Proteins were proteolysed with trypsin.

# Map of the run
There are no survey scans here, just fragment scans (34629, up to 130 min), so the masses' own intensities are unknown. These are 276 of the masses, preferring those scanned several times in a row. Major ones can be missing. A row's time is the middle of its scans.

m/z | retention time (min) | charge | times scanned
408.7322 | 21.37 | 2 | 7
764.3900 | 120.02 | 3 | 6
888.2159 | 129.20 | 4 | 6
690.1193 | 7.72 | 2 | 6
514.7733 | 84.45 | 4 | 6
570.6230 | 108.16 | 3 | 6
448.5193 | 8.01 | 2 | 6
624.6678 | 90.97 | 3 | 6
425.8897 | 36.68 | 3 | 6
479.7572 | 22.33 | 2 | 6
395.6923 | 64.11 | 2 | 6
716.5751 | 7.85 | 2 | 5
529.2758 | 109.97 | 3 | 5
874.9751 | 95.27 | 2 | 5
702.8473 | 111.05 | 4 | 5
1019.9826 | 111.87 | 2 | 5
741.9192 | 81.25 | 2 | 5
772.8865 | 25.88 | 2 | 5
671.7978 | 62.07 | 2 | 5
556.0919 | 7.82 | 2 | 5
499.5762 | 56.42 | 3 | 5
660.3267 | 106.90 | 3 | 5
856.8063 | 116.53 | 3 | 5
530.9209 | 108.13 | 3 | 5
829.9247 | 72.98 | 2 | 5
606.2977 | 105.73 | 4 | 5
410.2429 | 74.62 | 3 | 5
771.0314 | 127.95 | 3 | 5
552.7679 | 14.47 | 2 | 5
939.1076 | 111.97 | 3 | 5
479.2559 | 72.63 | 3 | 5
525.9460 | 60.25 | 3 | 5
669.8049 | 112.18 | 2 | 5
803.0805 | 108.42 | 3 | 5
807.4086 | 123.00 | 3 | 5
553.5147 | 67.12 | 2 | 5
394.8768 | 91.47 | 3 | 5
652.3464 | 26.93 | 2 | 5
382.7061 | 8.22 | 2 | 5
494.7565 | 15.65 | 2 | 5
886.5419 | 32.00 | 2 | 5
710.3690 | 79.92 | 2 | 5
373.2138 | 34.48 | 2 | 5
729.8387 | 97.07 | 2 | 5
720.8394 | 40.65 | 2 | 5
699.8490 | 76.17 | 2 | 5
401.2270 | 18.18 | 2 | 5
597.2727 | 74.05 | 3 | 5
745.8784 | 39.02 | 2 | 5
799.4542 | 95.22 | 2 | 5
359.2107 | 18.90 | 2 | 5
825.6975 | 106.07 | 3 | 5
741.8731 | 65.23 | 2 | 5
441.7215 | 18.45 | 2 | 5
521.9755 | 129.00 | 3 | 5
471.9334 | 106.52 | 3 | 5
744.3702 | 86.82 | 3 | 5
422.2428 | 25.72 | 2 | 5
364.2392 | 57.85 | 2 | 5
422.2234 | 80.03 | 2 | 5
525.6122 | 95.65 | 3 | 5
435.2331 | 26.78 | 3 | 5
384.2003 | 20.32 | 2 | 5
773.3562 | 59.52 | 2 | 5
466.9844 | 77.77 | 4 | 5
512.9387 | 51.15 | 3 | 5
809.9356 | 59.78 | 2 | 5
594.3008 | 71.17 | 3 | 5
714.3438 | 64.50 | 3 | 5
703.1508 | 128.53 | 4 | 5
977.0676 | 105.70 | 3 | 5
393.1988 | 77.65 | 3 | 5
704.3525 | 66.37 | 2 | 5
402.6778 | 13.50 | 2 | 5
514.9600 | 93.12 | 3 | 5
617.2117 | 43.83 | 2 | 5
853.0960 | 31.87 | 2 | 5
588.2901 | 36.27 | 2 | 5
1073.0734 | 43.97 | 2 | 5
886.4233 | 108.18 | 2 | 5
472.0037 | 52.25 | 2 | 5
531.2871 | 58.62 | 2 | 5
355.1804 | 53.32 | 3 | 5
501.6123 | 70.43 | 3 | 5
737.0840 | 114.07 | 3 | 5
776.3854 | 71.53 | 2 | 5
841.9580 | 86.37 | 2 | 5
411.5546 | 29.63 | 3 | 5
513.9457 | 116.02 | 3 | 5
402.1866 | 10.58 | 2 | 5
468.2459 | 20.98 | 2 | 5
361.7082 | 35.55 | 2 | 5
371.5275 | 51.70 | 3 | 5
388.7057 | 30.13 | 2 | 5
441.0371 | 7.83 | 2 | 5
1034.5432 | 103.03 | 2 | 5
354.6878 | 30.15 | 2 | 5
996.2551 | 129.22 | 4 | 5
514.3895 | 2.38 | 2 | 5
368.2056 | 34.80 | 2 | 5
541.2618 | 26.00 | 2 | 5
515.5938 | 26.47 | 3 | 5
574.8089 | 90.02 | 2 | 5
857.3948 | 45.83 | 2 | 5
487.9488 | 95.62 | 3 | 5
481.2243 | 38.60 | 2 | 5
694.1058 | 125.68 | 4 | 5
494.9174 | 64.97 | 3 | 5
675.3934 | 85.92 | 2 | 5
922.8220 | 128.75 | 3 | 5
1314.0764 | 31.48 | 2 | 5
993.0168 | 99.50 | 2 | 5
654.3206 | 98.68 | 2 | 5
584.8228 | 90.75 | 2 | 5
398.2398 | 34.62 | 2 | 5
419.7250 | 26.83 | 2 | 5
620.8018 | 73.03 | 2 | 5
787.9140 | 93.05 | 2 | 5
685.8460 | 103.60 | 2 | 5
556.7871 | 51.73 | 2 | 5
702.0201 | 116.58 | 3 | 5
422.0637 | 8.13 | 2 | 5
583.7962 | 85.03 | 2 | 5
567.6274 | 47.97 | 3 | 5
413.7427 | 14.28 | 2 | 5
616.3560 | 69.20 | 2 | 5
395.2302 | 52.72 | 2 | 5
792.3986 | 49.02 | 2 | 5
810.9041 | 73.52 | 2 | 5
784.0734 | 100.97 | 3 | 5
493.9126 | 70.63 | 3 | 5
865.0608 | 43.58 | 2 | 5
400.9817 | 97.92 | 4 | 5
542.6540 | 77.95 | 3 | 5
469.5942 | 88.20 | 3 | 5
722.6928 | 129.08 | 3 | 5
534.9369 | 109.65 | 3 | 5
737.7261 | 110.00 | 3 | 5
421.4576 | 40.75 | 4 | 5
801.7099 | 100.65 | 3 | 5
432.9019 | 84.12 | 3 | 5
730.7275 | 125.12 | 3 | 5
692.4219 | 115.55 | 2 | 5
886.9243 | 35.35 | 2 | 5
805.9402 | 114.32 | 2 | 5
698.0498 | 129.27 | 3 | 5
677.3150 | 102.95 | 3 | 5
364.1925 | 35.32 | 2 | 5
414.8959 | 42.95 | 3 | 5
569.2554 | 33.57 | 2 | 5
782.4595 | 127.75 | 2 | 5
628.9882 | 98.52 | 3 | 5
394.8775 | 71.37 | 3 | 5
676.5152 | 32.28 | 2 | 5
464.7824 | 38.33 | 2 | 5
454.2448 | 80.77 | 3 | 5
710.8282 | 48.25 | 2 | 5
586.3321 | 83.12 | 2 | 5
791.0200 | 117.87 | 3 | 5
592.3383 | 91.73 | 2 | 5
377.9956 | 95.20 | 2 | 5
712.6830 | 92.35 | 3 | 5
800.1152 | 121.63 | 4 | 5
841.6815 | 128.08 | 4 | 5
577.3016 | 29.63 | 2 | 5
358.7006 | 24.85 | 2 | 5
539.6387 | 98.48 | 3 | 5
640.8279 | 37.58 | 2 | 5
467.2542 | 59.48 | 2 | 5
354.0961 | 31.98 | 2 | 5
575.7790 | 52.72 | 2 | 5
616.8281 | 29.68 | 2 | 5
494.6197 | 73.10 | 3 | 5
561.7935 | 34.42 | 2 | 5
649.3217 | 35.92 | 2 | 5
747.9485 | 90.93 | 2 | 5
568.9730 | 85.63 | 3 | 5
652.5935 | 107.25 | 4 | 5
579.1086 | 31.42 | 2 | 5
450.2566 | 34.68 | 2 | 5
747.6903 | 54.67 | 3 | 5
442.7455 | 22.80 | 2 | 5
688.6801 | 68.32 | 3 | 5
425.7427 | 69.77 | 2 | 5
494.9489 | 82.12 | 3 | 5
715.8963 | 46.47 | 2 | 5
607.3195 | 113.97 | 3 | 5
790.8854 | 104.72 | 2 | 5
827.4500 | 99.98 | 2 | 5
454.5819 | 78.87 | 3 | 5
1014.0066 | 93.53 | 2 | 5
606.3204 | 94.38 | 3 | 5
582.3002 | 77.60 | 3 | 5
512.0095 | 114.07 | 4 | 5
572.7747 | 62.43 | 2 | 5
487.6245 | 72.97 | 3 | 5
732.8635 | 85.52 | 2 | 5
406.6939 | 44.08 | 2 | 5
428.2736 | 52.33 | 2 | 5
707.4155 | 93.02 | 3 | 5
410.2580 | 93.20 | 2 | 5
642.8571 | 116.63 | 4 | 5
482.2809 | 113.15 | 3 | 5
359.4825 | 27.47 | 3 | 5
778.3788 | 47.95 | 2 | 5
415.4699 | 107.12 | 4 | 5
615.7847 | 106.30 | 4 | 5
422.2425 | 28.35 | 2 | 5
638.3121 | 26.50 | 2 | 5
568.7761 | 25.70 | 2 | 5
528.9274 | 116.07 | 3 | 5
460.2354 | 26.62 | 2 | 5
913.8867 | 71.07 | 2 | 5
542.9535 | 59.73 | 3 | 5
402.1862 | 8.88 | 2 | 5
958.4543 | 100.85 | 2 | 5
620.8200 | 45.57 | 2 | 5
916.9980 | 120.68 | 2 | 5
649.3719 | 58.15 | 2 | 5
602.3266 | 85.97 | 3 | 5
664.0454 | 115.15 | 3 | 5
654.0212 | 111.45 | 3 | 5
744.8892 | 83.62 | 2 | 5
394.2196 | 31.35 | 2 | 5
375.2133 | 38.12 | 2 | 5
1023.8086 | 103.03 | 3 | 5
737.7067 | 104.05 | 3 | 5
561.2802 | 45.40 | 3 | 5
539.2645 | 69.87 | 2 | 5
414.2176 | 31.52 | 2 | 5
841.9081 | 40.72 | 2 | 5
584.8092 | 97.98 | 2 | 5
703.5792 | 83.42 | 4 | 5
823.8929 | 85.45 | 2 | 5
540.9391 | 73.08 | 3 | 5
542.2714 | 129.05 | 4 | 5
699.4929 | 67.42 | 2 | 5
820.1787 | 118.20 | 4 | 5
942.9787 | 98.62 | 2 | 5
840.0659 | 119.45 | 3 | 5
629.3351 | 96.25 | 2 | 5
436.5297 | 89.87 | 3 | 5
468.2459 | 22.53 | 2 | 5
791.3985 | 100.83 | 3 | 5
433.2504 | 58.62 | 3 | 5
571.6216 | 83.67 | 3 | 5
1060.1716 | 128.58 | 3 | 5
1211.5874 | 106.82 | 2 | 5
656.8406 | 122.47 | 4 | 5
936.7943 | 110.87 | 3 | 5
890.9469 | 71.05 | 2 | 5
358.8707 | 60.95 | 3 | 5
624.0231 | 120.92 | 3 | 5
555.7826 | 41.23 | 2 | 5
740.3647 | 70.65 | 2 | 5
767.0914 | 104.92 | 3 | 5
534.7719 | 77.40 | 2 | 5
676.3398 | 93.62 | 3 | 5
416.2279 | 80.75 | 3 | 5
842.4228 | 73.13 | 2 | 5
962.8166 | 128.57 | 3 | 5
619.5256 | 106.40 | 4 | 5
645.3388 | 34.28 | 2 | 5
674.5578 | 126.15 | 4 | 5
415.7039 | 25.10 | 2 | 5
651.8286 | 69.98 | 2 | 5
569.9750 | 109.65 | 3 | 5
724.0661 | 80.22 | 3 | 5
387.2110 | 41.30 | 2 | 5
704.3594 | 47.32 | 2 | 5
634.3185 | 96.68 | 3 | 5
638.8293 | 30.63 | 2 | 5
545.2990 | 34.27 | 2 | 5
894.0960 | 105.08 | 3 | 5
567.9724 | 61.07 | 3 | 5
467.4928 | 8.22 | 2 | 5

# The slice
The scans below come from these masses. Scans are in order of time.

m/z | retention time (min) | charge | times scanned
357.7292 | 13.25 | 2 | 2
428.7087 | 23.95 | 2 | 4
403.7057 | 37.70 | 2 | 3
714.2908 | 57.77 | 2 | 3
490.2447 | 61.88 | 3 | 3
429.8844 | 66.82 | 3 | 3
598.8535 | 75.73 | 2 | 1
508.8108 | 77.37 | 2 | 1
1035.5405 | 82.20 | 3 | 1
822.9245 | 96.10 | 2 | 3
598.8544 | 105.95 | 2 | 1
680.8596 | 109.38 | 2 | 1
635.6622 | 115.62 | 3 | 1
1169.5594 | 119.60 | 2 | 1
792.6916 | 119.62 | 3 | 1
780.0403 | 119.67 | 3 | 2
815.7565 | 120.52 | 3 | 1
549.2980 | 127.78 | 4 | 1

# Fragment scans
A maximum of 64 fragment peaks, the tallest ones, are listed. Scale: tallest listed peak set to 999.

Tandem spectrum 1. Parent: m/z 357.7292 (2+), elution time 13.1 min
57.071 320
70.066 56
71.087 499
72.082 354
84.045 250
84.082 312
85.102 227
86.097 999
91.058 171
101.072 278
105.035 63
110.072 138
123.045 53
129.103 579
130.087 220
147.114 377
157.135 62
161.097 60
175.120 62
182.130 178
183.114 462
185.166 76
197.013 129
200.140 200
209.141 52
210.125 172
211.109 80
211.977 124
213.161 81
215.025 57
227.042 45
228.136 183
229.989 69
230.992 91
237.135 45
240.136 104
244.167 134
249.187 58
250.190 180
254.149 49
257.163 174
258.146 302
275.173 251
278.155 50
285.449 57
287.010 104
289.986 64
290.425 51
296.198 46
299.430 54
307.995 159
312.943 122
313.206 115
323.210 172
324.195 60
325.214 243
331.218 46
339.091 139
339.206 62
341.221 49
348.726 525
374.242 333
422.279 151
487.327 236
Annotation:
147.11,y1+ +K
275.17,y3+ +AG
374.24,y4+ +V
487.33,y5+ +L
244.17,y5++
228.14,b3+ +GAV
341.22,b4+ +L
129.10,y1-H2O+
130.09,y1-NH3+
257.16,y3-H2O+
258.15,y3-NH3+
210.13,b3-H2O+
323.21,b4-H2O+
422.28,b5-H2O+
101.07,a2+
200.14,a3+
348.73,precursor-H2O++
185.17,int VL-CO
213.16,int VL
72.08,Imm-V
84.08,Imm-K-NH3
86.10,Imm-L/I
Candidate: GAVLVAGK
Match probability: 0.95

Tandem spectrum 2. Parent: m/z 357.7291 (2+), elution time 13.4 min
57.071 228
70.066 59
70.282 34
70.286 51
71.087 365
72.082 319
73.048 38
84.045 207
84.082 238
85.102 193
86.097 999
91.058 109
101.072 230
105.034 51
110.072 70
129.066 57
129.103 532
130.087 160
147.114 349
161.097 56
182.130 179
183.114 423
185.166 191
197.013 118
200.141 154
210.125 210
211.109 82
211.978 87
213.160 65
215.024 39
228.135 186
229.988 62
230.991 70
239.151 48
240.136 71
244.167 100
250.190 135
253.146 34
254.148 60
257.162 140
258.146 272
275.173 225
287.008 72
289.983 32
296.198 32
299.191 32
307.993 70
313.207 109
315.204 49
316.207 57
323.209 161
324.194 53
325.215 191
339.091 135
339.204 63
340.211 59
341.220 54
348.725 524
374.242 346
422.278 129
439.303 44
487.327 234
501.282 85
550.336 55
The same precursor as scan 1 and at about the same time. Recurring here: that scan's b3+, b4+, y1+, y3+, y4+, y5+ and y5++.
Annotation:
147.11,y1+ +K
275.17,y3+ +AG
374.24,y4+ +V
487.33,y5+ +L
244.17,y5++
129.07,b2+ +GA
228.14,b3+ +V
341.22,b4+ +L
129.10,y1-H2O+
130.09,y1-NH3+
257.16,y3-H2O+
258.15,y3-NH3+
210.13,b3-H2O+
323.21,b4-H2O+
422.28,b5-H2O+
550.34,b7-H2O+
101.07,a2+
200.14,a3+
348.73,precursor-H2O++
185.17,int VL-CO
213.16,int VL
72.08,Imm-V
84.08,Imm-K-NH3
86.10,Imm-L/I
Candidate: GAVLVAGK
Match probability: 0.98

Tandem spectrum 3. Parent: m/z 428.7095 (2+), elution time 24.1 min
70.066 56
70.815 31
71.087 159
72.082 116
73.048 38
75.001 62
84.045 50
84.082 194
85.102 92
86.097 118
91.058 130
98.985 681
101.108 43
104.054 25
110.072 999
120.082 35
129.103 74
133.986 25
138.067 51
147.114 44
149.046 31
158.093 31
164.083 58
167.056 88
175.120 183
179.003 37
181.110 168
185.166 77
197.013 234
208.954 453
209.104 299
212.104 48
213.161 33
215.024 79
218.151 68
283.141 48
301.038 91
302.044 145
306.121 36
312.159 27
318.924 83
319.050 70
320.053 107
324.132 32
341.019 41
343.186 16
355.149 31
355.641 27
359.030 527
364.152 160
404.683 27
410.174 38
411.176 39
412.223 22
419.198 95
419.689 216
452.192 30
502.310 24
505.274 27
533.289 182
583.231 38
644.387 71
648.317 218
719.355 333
Annotation:
175.12,y1+ +R
533.29,y4+ +QMV
648.32,y5+ +D
719.36,y6+ +A
209.10,b2+ +HA
324.13,b3+ +D
452.19,b4+ +Q
583.23,b5+ +M
158.09,y1-NH3+
306.12,b3-H2O+
181.11,a2+
72.08,Imm-V
84.05,Imm-Q-NH3
104.05,Imm-M
110.07,Imm-H
Candidate: HADQMVR
Match probability: 0.99

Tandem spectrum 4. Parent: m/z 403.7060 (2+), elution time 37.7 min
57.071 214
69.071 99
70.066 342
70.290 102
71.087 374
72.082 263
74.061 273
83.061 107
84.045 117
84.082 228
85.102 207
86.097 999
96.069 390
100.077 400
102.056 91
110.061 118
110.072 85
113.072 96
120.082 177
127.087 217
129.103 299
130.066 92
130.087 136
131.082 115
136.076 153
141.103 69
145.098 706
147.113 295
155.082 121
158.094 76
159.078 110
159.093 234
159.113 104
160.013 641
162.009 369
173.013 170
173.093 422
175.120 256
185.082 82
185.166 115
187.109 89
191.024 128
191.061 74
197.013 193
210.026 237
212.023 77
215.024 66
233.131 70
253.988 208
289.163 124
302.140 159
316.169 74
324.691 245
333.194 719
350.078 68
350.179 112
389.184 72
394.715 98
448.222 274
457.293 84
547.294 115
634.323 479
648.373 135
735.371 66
Annotation:
147.11,y1+ +K
333.19,y2+ +W
448.22,y3+ +D
547.29,y4+ +V
634.32,y5+ +S
735.37,y6+ +T
173.09,b2+ +AT
129.10,y1-H2O+
130.09,y1-NH3+
316.17,y2-NH3+
155.08,b2-H2O+
145.10,a2+
72.08,Imm-V
74.06,Imm-T
84.08,Imm-K-NH3
159.09,Imm-W
Candidate: ATSVDWK
Match probability: 0.99

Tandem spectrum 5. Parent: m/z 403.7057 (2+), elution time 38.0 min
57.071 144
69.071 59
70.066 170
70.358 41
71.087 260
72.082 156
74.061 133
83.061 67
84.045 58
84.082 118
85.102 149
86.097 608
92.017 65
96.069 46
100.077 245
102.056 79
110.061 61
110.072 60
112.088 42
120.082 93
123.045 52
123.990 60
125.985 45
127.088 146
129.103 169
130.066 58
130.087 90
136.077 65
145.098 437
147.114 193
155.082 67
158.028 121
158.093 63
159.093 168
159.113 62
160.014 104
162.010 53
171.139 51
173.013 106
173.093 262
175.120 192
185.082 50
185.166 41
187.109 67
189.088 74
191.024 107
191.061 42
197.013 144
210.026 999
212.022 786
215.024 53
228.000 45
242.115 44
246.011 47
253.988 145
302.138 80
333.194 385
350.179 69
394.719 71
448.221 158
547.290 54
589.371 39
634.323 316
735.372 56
The same precursor as scan 4 and at about the same time. Shared peaks include that scan's b2+, y1+, y2+, y3+, y4+, y5+ and y6+.
Annotation:
147.11,y1+ +K
333.19,y2+ +W
448.22,y3+ +D
547.29,y4+ +V
634.32,y5+ +S
735.37,y6+ +T
173.09,b2+ +AT
129.10,y1-H2O+
130.09,y1-NH3+
155.08,b2-H2O+
242.12,b3-H2O+
145.10,a2+
302.14,int SVD
72.08,Imm-V
74.06,Imm-T
84.08,Imm-K-NH3
159.09,Imm-W
Candidate: ATSVDWK
Match probability: 0.99

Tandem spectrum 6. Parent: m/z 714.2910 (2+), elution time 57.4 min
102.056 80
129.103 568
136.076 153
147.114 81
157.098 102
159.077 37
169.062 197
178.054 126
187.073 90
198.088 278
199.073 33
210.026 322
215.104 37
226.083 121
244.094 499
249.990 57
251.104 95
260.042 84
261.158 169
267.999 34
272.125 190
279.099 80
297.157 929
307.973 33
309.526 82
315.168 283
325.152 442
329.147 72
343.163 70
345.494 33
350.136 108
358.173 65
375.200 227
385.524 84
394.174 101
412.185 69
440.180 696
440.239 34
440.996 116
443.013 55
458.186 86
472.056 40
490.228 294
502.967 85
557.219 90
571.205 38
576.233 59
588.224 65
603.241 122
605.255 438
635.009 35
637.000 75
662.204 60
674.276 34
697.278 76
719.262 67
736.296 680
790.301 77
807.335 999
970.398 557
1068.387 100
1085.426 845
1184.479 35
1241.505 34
Annotation:
147.11,y1+ +K
261.16,y2+ +N
375.20,y3+ +N
490.23,y4+ +D
605.26,y5+ +D
736.30,y6+ +M
807.34,y7+ +A
970.40,y8+ +Y
1085.43,y9+ +D
1241.51,y11+ +GV
187.07,b2+ +EG
244.09,b3+ +G
343.16,b4+ +V
458.19,b5+ +D
129.10,y1-H2O+
358.17,y3-NH3+
588.22,y5-NH3+
790.30,y7-NH3+
169.06,b2-H2O+
226.08,b3-H2O+
325.15,b4-H2O+
440.18,b5-H2O+
603.24,b6-H2O+
674.28,b7-H2O+
102.06,a1+
159.08,a2+
315.17,a4+
157.10,int GV
215.10,int VD
251.10,int DY-CO
272.13,int GVD
279.10,int DY
329.15,int GGVD
350.14,int DYA
136.08,Imm-Y
Candidate: EGGVDYAMDDNNK
Match probability: 0.99

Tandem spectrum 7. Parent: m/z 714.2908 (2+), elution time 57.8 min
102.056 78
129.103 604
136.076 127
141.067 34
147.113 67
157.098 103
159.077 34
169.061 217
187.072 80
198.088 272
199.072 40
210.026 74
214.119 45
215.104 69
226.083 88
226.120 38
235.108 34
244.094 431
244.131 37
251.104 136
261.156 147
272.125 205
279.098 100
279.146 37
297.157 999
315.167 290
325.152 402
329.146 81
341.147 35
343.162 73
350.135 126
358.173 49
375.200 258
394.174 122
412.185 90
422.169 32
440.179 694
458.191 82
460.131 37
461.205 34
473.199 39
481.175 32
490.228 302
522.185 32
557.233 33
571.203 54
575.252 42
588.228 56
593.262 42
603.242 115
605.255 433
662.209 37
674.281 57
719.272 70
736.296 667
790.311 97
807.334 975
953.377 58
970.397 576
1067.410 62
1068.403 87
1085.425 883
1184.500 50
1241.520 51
Same precursor as scan 6 and at about the same time. Recurring here: that scan's y3+, y4+, y5+, y6+, y7+, y8+, y9+ and y11+.
Annotation:
147.11,y1+ +K
261.16,y2+ +N
375.20,y3+ +N
490.23,y4+ +D
605.26,y5+ +D
736.30,y6+ +M
807.33,y7+ +A
970.40,y8+ +Y
1085.43,y9+ +D
1184.50,y10+ +V
1241.52,y11+ +G
187.07,b2+ +EG
244.09,b3+ +G
343.16,b4+ +V
458.19,b5+ +D
129.10,y1-H2O+
244.13,y2-NH3+
358.17,y3-NH3+
473.20,y4-NH3+
588.23,y5-NH3+
719.27,y6-NH3+
790.31,y7-NH3+
953.38,y8-NH3+
1067.41,y9-H2O+
1068.40,y9-NH3+
169.06,b2-H2O+
226.08,b3-H2O+
325.15,b4-H2O+
440.18,b5-H2O+
603.24,b6-H2O+
674.28,b7-H2O+
102.06,a1+
159.08,a2+
315.17,a4+
157.10,int GV
214.12,int GGV
215.10,int VD
235.11,int YA
251.10,int DY-CO
272.13,int GVD
279.10,int DY
329.15,int GGVD
350.14,int DYA
481.18,int DYAM
136.08,Imm-Y
Candidate: EGGVDYAMDDNNK
Match probability: 0.99

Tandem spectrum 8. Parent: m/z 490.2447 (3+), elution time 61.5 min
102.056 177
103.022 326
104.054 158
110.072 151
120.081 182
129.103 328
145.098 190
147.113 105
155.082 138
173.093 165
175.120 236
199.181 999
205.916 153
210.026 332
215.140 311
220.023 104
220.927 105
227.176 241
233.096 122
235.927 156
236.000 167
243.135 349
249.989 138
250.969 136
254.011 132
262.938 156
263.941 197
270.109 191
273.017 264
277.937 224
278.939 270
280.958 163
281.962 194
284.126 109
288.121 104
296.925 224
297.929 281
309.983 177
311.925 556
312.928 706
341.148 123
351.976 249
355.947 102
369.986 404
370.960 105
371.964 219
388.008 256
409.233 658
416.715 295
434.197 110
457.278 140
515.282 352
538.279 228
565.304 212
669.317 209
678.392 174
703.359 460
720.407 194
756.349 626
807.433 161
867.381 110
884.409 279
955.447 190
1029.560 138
Annotation:
175.12,y1+ +R
409.23,y3+ +PH
538.28,y4+ +E
669.32,y5+ +M
756.35,y6+ +S
884.41,y7+ +Q
955.45,y8+ +A
227.18,b2+ +LI
867.38,y7-NH3+
434.20,y7-NH3++
199.18,a2+
270.11,int ESA-H2O
288.12,int ESA
102.06,Imm-E
104.05,Imm-M
110.07,Imm-H
Candidate: LIESAAQSMEPHR
Match probability: 0.99

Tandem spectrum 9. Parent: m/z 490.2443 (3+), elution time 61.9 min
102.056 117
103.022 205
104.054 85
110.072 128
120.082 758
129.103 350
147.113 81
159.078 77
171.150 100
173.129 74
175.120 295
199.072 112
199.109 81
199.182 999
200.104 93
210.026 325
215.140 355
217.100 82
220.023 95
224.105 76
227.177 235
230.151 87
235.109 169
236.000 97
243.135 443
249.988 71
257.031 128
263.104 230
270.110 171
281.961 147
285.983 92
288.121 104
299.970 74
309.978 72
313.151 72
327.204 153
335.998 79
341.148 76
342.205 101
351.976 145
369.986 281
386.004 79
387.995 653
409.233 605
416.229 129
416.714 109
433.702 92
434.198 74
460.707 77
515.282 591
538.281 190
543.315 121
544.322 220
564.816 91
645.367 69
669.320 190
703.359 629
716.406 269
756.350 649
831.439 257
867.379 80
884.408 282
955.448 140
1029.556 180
The same precursor as scan 8 and at about the same time. The peaks in common include that scan's b2+, y1+, y3+, y4+, y5+, y6+, y7+ and y8+.
Annotation:
175.12,y1+ +R
409.23,y3+ +PH
538.28,y4+ +E
669.32,y5+ +M
756.35,y6+ +S
884.41,y7+ +Q
955.45,y8+ +A
227.18,b2+ +LI
867.38,y7-NH3+
433.70,y7-H2O++
434.20,y7-NH3++
199.18,a2+
270.11,int ESA-H2O
288.12,int ESA
102.06,Imm-E
104.05,Imm-M
110.07,Imm-H
Candidate: LIESAAQSMEPHR
Match probability: 0.99

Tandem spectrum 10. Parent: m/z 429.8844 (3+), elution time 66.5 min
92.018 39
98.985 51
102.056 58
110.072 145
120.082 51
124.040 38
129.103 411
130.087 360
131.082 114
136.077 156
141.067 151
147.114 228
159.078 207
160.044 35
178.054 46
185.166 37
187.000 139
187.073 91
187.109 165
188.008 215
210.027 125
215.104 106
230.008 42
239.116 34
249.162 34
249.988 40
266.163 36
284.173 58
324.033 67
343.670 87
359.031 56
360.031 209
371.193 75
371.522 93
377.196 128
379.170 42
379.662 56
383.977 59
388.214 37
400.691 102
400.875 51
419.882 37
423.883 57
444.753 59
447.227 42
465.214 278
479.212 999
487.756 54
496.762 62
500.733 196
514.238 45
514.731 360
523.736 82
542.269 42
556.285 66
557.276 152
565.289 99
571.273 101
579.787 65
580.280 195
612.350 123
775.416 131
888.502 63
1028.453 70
Annotation: none made
Candidate: no peptide assigned

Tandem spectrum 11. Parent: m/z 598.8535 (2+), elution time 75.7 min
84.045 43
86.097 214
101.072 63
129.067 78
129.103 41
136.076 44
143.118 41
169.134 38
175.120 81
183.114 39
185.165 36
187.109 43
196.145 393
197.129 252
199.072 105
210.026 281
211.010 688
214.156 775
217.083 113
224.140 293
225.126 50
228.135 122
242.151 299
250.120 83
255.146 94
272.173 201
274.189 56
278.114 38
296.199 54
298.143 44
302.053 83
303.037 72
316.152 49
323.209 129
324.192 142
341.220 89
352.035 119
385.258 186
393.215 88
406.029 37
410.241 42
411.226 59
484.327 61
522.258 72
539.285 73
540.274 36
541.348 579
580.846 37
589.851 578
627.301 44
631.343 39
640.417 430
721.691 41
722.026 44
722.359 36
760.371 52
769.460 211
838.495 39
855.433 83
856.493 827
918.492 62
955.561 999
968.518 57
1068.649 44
Annotation:
175.12,y1+ +R
272.17,y2+ +P
385.26,y3+ +L
484.33,y4+ +V
541.35,y5+ +G
640.42,y6+ +V
769.46,y7+ +E
856.49,y8+ +S
955.56,y9+ +V
1068.65,y10+ +I
242.15,b2+ +QI
341.22,b3+ +V
255.15,y2-NH3+
224.14,b2-H2O+
225.13,b2-NH3+
323.21,b3-H2O+
324.19,b3-NH3+
410.24,b4-H2O+
411.23,b4-NH3+
539.29,b5-H2O+
540.27,b5-NH3+
101.07,a1+
214.16,a2+
589.85,precursor-H2O++
187.11,int VS
199.07,int SE-H2O
217.08,int SE
298.14,int VSE-H2O
316.15,int VSE
84.05,Imm-E-H2O
86.10,Imm-L/I
Candidate: QIVSEVGVLPR
Match probability: 0.99

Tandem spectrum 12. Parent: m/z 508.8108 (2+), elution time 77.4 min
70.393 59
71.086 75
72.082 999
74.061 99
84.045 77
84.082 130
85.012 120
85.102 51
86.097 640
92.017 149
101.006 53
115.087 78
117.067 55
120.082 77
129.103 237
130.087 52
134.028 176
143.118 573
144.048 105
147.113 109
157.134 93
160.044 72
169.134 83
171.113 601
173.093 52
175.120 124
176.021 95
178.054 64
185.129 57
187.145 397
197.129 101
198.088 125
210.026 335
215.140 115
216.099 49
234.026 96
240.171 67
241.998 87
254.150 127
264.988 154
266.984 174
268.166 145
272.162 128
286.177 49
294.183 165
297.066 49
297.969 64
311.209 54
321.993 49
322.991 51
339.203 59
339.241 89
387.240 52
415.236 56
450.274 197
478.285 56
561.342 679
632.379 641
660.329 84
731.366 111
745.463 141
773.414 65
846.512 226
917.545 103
Annotation:
147.11,y1+ +K
294.18,y2+ +F
561.34,y5+ +PGI
632.38,y6+ +A
745.46,y7+ +I
846.51,y8+ +T
917.55,y9+ +A
171.11,b2+ +VA
272.16,b3+ +T
129.10,y1-H2O+
130.09,y1-NH3+
450.27,y9-H2O++
254.15,b3-H2O+
143.12,a2+
157.13,int IA-CO
173.09,int AT
185.13,int IA
187.15,int TI-CO
197.13,int TI-H2O
215.14,int TI
268.17,int PGI
286.18,int ATI
339.20,int IAPG
415.24,int PGIF
72.08,Imm-V
74.06,Imm-T
84.08,Imm-K-NH3
86.10,Imm-L/I
120.08,Imm-F
Candidate: VATIAPGIFK
Match probability: 0.99

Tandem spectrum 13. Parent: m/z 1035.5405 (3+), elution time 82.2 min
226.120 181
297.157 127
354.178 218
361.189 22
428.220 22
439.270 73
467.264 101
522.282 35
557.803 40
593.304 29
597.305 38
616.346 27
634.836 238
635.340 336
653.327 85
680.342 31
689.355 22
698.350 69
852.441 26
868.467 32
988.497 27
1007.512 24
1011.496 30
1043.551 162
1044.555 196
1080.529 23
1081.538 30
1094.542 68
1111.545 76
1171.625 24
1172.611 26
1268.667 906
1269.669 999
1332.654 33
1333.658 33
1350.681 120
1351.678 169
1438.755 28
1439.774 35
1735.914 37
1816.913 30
Annotation: none made
Candidate: unassigned

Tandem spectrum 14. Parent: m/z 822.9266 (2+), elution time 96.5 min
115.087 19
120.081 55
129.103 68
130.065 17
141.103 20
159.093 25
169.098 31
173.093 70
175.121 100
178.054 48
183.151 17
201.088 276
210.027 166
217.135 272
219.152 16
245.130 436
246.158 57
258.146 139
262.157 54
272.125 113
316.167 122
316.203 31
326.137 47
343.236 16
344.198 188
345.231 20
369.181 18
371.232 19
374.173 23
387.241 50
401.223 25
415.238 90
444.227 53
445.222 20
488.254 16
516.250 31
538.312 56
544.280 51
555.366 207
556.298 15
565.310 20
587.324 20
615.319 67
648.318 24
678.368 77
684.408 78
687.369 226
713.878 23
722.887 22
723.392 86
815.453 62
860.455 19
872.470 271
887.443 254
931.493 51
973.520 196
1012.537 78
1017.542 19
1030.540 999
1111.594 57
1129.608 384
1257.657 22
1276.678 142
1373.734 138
Annotation:
175.12,y1+ +R
246.16,y2+ +A
345.23,y3+ +V
555.37,y5+ +PI
684.41,y6+ +E
815.45,y7+ +M
872.47,y8+ +G
973.52,y9+ +T
1030.54,y10+ +G
1129.61,y11+ +V
565.31,y11++
1276.68,y12+ +F
1373.73,y13+ +P
687.37,y13++
722.89,y14++ +A
201.09,b2+ +AE
272.13,b3+ +A
369.18,b4+ +P
516.25,b5+ +F
615.32,b6+ +V
1012.54,y10-H2O+
1111.59,y11-H2O+
556.30,y11-H2O++
678.37,y13-H2O++
713.88,y14-H2O++
173.09,a2+
488.25,a5+
587.32,a6+
141.10,int AP-CO
169.10,int AP
217.14,int PF-CO
245.13,int PF
258.15,int VGT
316.17,int APF
344.20,int PFV
401.22,int PFVG
415.24,int APFV
120.08,Imm-F
Candidate: AEAPFVGTGMEPIVAR
Match probability: 0.99

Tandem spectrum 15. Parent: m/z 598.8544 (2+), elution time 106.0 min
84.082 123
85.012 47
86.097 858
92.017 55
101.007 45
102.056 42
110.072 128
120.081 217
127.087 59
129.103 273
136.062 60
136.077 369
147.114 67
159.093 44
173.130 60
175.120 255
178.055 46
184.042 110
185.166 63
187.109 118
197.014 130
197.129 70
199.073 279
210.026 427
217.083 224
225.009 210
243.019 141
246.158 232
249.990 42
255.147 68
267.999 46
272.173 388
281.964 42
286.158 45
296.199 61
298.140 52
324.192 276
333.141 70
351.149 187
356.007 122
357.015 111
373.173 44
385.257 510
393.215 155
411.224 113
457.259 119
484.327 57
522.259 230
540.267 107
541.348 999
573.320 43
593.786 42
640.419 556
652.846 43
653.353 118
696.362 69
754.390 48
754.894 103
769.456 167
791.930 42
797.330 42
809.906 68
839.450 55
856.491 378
The same precursor as scan 11, but 30 min later. Recurring here: scan 11's y1+, y2+, y3+, y4+, y5+, y6+, y7+ and y8+.
Annotation:
175.12,y1+ +R
272.17,y2+ +P
385.26,y3+ +L
484.33,y4+ +V
541.35,y5+ +G
640.42,y6+ +V
769.46,y7+ +E
856.49,y8+ +S
255.15,y2-NH3+
324.19,b3-NH3+
411.22,b4-NH3+
540.27,b5-NH3+
696.36,b7-NH3+
187.11,int VS
199.07,int SE-H2O
217.08,int SE
373.17,int SEVG
86.10,Imm-L/I
102.06,Imm-E
Candidate: QIVSEVGVLPR
Match probability: 0.99

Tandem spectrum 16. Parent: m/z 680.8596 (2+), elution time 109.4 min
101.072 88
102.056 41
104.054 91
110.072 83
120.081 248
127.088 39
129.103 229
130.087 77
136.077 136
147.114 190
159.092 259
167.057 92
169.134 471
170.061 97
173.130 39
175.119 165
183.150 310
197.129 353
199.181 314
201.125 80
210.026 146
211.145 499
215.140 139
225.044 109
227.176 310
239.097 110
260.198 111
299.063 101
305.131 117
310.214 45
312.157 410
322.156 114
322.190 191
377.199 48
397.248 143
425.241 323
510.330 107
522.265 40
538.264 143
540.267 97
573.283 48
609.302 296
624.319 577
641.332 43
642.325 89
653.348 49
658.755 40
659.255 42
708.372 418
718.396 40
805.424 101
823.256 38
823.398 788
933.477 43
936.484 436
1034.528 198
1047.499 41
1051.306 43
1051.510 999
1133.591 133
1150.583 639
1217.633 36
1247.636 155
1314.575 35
Annotation:
175.12,y1+ +R
322.19,y2+ +F
538.26,y4+ +SE
609.30,y5+ +A
708.37,y6+ +V
823.40,y7+ +D
936.48,y8+ +I
1051.51,y9+ +D
1150.58,y10+ +V
1247.64,y11+ +P
624.32,y11++
211.15,b2+ +LP
310.21,b3+ +V
425.24,b4+ +D
653.35,b6+ +ID
183.15,a2+
397.25,a4+
169.13,int PV-CO
197.13,int PV
312.16,int PVD
540.27,int PVDID
102.06,Imm-E
120.08,Imm-F
Candidate: LPVDIDVASEFR
Match probability: 0.99

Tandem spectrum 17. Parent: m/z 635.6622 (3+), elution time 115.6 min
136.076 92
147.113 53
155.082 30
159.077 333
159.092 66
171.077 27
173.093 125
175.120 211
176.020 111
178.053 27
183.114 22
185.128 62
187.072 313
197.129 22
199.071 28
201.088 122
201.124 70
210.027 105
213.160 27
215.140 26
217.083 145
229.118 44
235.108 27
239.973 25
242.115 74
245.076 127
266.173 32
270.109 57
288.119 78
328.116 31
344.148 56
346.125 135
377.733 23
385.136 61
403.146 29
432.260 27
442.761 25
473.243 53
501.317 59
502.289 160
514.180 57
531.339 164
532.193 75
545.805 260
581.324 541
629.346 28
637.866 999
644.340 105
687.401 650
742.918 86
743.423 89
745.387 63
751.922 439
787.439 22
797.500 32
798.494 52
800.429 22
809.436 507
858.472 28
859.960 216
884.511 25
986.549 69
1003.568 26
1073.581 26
Annotation:
175.12,y1+ +R
531.34,y4+ +SLR
266.17,y4++
1003.57,y8+
502.29,y8++
545.81,y9++ +S
581.32,y10++ +A
637.87,y11++ +I
687.40,y12++ +V
751.92,y13++ +E
809.44,y14++ +D
859.96,y15++ +T
187.07,b2+ +DA
288.12,b3+ +T
403.15,b4+ +D
532.19,b5+ +E
986.55,y8-NH3+
1073.58,y9-NH3+
742.92,y13-H2O++
800.43,y14-H2O++
270.11,b3-H2O+
385.14,b4-H2O+
514.18,b5-H2O+
159.08,a2+
155.08,int AT-H2O
173.09,int AT
183.11,int SL-H2O
185.13,int IA
199.07,int TD-H2O
201.12,int SL
213.16,int VI
217.08,int TD
229.12,int EV
245.08,int DE
328.12,int TDE-H2O
344.15,int DEV
346.13,int TDE
473.24,int PFID
743.42,y13-H2O++ M+1
Candidate: DATDEVIASPFIDSLRR
Match probability: 0.99

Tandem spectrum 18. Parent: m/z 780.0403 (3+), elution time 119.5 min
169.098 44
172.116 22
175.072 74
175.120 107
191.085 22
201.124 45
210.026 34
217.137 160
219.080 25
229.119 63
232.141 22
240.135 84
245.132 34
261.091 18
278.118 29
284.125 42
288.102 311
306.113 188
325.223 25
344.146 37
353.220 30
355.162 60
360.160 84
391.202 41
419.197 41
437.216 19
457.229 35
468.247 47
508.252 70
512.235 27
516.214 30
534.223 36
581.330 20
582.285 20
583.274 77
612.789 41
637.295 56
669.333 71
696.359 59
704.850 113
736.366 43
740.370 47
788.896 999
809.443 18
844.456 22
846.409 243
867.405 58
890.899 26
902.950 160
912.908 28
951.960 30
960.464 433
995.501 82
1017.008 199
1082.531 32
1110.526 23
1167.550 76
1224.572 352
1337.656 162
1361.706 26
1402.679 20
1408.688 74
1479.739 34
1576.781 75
Annotation:
175.12,y1+ +R
437.22,y3+ +FD
508.25,y4+ +A
637.30,y5+ +E
736.37,y6+ +V
867.41,y7+ +M
995.50,y8+ +K
1110.53,y9+ +D
1167.55,y10+ +G
1224.57,y11+ +G
612.79,y11++
1337.66,y12+ +L
669.33,y12++
1408.69,y13+ +A
704.85,y13++
1479.74,y14+ +A
740.37,y14++
1576.78,y15+ +P
788.90,y15++
846.41,y16++ +D
902.95,y17++ +L
960.46,y18++ +D
1017.01,y19++ +I
1082.53,y20++ +M
175.07,b2+ +SS
306.11,b3+ +M
419.20,b4+ +I
534.22,b5+ +D
951.96,y18-NH3++
288.10,b3-H2O+
516.21,b5-H2O+
278.12,a3+
391.20,a4+
169.10,int PA
191.09,int SM-CO
201.12,int ID-CO
217.14,int MI-CO
219.08,int SM
229.12,int ID
240.14,int PAA
245.13,int MI
284.13,int DPA
344.15,int DLD
353.22,int PAAL
355.16,int DPAA
360.16,int MID
457.23,int IDLD
Candidate: SSMIDLDPAALGGDKMVEAFDR
Match probability: 0.99

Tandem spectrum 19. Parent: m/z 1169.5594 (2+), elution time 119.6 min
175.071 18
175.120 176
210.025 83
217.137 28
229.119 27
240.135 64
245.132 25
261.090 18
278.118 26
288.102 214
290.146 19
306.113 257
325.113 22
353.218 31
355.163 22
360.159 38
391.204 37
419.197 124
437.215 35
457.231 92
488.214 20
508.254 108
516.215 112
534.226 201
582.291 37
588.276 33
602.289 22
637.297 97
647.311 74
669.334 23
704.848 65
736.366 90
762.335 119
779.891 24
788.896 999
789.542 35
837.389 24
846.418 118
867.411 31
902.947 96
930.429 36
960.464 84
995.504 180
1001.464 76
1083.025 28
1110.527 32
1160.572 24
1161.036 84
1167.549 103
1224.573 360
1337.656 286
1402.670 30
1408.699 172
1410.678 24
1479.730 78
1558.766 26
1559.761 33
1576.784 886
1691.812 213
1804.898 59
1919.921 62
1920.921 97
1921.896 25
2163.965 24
The same neutral mass as scan 18, in a different charge state and at about the same time. The peaks in common include that scan's y12++, y13+, y13++, y14+, y15+, y15++, y17++ and y18++.
Annotation:
175.12,y1+ +R
290.15,y2+ +D
437.22,y3+ +F
508.25,y4+ +A
637.30,y5+ +E
736.37,y6+ +V
867.41,y7+ +M
995.50,y8+ +K
1110.53,y9+ +D
1167.55,y10+ +G
1224.57,y11+ +G
1337.66,y12+ +L
669.33,y12++
1408.70,y13+ +A
704.85,y13++
1479.73,y14+ +A
1576.78,y15+ +P
788.90,y15++
1691.81,y16+ +D
1804.90,y17+ +L
902.95,y17++
1919.92,y18+ +D
960.46,y18++
175.07,b2+ +SS
306.11,b3+ +M
419.20,b4+ +I
534.23,b5+ +D
647.31,b6+ +L
762.34,b7+ +D
930.43,b9+ +PA
1001.46,b10+ +A
1558.77,y15-H2O+
1559.76,y15-NH3+
779.89,y15-H2O++
288.10,b3-H2O+
516.22,b5-H2O+
278.12,a3+
391.20,a4+
217.14,int MI-CO
229.12,int ID
240.14,int PAA
245.13,int MI
353.22,int PAAL
355.16,int DPAA
360.16,int MID
457.23,int IDLD
1920.92,y18+ M+1
Candidate: SSMIDLDPAALGGDKMVEAFDR
Match probability: 0.99

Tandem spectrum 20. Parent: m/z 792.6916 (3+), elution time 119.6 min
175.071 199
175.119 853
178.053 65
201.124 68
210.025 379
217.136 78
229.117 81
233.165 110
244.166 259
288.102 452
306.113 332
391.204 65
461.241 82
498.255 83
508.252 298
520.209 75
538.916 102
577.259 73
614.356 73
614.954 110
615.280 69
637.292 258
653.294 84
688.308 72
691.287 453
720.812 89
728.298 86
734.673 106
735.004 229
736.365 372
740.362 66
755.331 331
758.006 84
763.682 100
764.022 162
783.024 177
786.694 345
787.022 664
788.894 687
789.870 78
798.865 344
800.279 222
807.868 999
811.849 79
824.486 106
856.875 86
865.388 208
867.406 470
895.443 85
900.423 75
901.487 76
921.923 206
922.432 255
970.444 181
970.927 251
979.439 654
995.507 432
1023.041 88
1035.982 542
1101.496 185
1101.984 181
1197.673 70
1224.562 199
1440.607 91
Relative to scan 19, the neutral mass is about 37.95 Da heavier. The peaks in common include scan 19's y1+, y4+, y5+, y6+, y7+, y8+, y11+ and y15++. Moved by the same mass, divided by the ion's charge: scan 19's b7+ to 800.28, y17++ to 921.92, y18++ to 979.44.
Annotation:
175.12,y1+ +R
508.25,y4+ +AFD
637.29,y5+ +E
736.37,y6+ +V
867.41,y7+ +M
995.51,y8+ +K
498.26,y8++
1224.56,y11+ +GGD
740.36,y14++ +AAL
788.89,y15++ +P
865.39,y16++ +D(k)
921.92,y17++ +L
979.44,y18++ +D
1035.98,y19++ +I
734.67,y20+++ +M
763.68,y21+++ +S
175.07,b2+ +SS
306.11,b3+ +M
800.28,b7+
755.33,b15++
970.44,b19++
1101.50,b21++ +FD
856.88,y16-NH3++
970.93,y18-NH3++
288.10,b3-H2O+
811.85,b16-H2O++
786.69,precursor-H2O+++
787.02,precursor-NH3+++
201.12,int ID-CO
229.12,int ID
735.00,y20+++ M+1
764.02,y21+++ M+1
922.43,y17++ M+1
Candidate: SSMIDLDPAALGGDKMVEAFDR plus a potassium ion in place of a proton (+37.956 Da), site not determined
Match probability: 0.90

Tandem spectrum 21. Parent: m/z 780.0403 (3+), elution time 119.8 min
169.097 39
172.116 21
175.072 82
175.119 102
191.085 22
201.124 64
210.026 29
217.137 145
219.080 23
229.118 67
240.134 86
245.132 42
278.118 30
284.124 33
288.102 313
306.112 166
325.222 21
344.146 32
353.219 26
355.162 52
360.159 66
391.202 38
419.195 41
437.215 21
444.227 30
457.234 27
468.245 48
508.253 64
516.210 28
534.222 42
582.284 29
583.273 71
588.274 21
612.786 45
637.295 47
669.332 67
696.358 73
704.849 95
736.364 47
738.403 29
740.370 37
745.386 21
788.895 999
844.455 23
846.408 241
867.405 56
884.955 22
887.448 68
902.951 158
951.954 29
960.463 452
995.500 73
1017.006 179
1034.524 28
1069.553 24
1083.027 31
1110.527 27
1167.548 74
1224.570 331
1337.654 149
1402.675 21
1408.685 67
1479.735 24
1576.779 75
The same precursor as scan 18 and at about the same time. The peaks in common include scan 18's y14+, y14++, y15+, y15++, y16++, y17++, y18++ and y19++.
Annotation:
175.12,y1+ +R
437.22,y3+ +FD
508.25,y4+ +A
637.30,y5+ +E
736.36,y6+ +V
867.41,y7+ +M
995.50,y8+ +K
1110.53,y9+ +D
1167.55,y10+ +G
1224.57,y11+ +G
612.79,y11++
1337.65,y12+ +L
669.33,y12++
1408.69,y13+ +A
704.85,y13++
1479.74,y14+ +A
740.37,y14++
1576.78,y15+ +P
788.90,y15++
846.41,y16++ +D
902.95,y17++ +L
960.46,y18++ +D
1017.01,y19++ +I
175.07,b2+ +SS
306.11,b3+ +M
419.20,b4+ +I
534.22,b5+ +D
951.95,y18-NH3++
288.10,b3-H2O+
516.21,b5-H2O+
278.12,a3+
391.20,a4+
169.10,int PA
191.09,int SM-CO
201.12,int ID-CO
217.14,int MI-CO
219.08,int SM
229.12,int ID
240.13,int PAA
245.13,int MI
284.12,int DPA
344.15,int DLD
353.22,int PAAL
355.16,int DPAA
360.16,int MID
457.23,int IDLD
Candidate: SSMIDLDPAALGGDKMVEAFDR
Match probability: 0.99

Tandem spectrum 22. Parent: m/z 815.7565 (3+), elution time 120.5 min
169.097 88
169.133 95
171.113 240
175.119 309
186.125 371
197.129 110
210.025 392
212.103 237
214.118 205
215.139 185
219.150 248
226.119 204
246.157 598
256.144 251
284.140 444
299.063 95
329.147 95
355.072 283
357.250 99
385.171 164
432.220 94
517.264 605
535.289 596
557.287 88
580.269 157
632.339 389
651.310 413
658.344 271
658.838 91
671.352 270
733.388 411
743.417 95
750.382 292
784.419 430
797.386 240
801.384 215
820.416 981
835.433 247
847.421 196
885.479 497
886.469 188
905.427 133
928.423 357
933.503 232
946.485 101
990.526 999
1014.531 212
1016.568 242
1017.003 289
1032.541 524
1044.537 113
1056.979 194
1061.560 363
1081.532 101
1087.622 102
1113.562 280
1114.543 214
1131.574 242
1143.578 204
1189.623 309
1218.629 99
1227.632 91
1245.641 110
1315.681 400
Annotation:
175.12,y1+ +R
246.16,y2+ +A
432.22,y4+ +AD
632.34,y6+ +TV
733.39,y7+ +T
820.42,y8+ +S
933.50,y9+ +L
990.53,y10+ +G
1061.56,y11+ +A
1189.62,y13+ +GA
743.42,b6+
885.48,b8+ +AA
1014.53,b9+ +E
1143.58,b10+ +E
1044.54,y11-NH3+
Candidate: LKDC(cam)LLAAEELGAAGLSTTVADAR
Match probability: 0.99
Apparently also in the isolation window: NVDYVKDAPSWEIMFDPQYK/3 at m/z 815.72, with b2+ 214.12, b3+ 329.15, y4+ 535.29, y6+ 797.39, y7+ 928.42

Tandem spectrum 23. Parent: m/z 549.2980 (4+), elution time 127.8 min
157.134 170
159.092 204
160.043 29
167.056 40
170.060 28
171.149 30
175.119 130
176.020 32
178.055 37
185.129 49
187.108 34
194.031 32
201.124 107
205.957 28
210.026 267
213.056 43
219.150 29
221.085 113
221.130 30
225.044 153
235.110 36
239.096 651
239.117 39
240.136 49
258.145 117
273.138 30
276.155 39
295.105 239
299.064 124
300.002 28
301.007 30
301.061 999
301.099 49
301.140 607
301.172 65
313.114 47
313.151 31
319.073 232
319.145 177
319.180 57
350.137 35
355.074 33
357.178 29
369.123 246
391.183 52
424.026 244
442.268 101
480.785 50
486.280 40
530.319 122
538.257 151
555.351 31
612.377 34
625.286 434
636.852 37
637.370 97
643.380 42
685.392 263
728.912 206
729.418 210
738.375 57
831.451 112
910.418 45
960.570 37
Annotation: none made
Candidate: unknown

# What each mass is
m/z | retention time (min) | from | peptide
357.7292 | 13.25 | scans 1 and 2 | GAVLVAGK
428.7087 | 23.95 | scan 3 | HADQMVR
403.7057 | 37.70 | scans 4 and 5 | ATSVDWK
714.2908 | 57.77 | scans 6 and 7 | EGGVDYAMDDNNK
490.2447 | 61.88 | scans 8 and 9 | LIESAAQSMEPHR
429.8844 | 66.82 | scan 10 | not assigned
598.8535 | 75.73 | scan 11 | QIVSEVGVLPR
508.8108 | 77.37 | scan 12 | VATIAPGIFK
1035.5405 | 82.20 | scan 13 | not assigned
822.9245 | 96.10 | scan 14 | AEAPFVGTGMEPIVAR
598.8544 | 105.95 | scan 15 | QIVSEVGVLPR
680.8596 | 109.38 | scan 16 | LPVDIDVASEFR
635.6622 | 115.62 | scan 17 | DATDEVIASPFIDSLRR
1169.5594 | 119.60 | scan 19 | SSMIDLDPAALGGDKMVEAFDR
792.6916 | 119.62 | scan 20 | SSMIDLDPAALGGDKMVEAFDR with a potassium ion in place of a proton (+37.956 Da); the site is not settled
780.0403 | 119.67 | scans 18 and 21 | SSMIDLDPAALGGDKMVEAFDR
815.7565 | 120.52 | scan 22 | LKDC(cam)LLAAEELGAAGLSTTVADAR
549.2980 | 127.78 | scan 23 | not assigned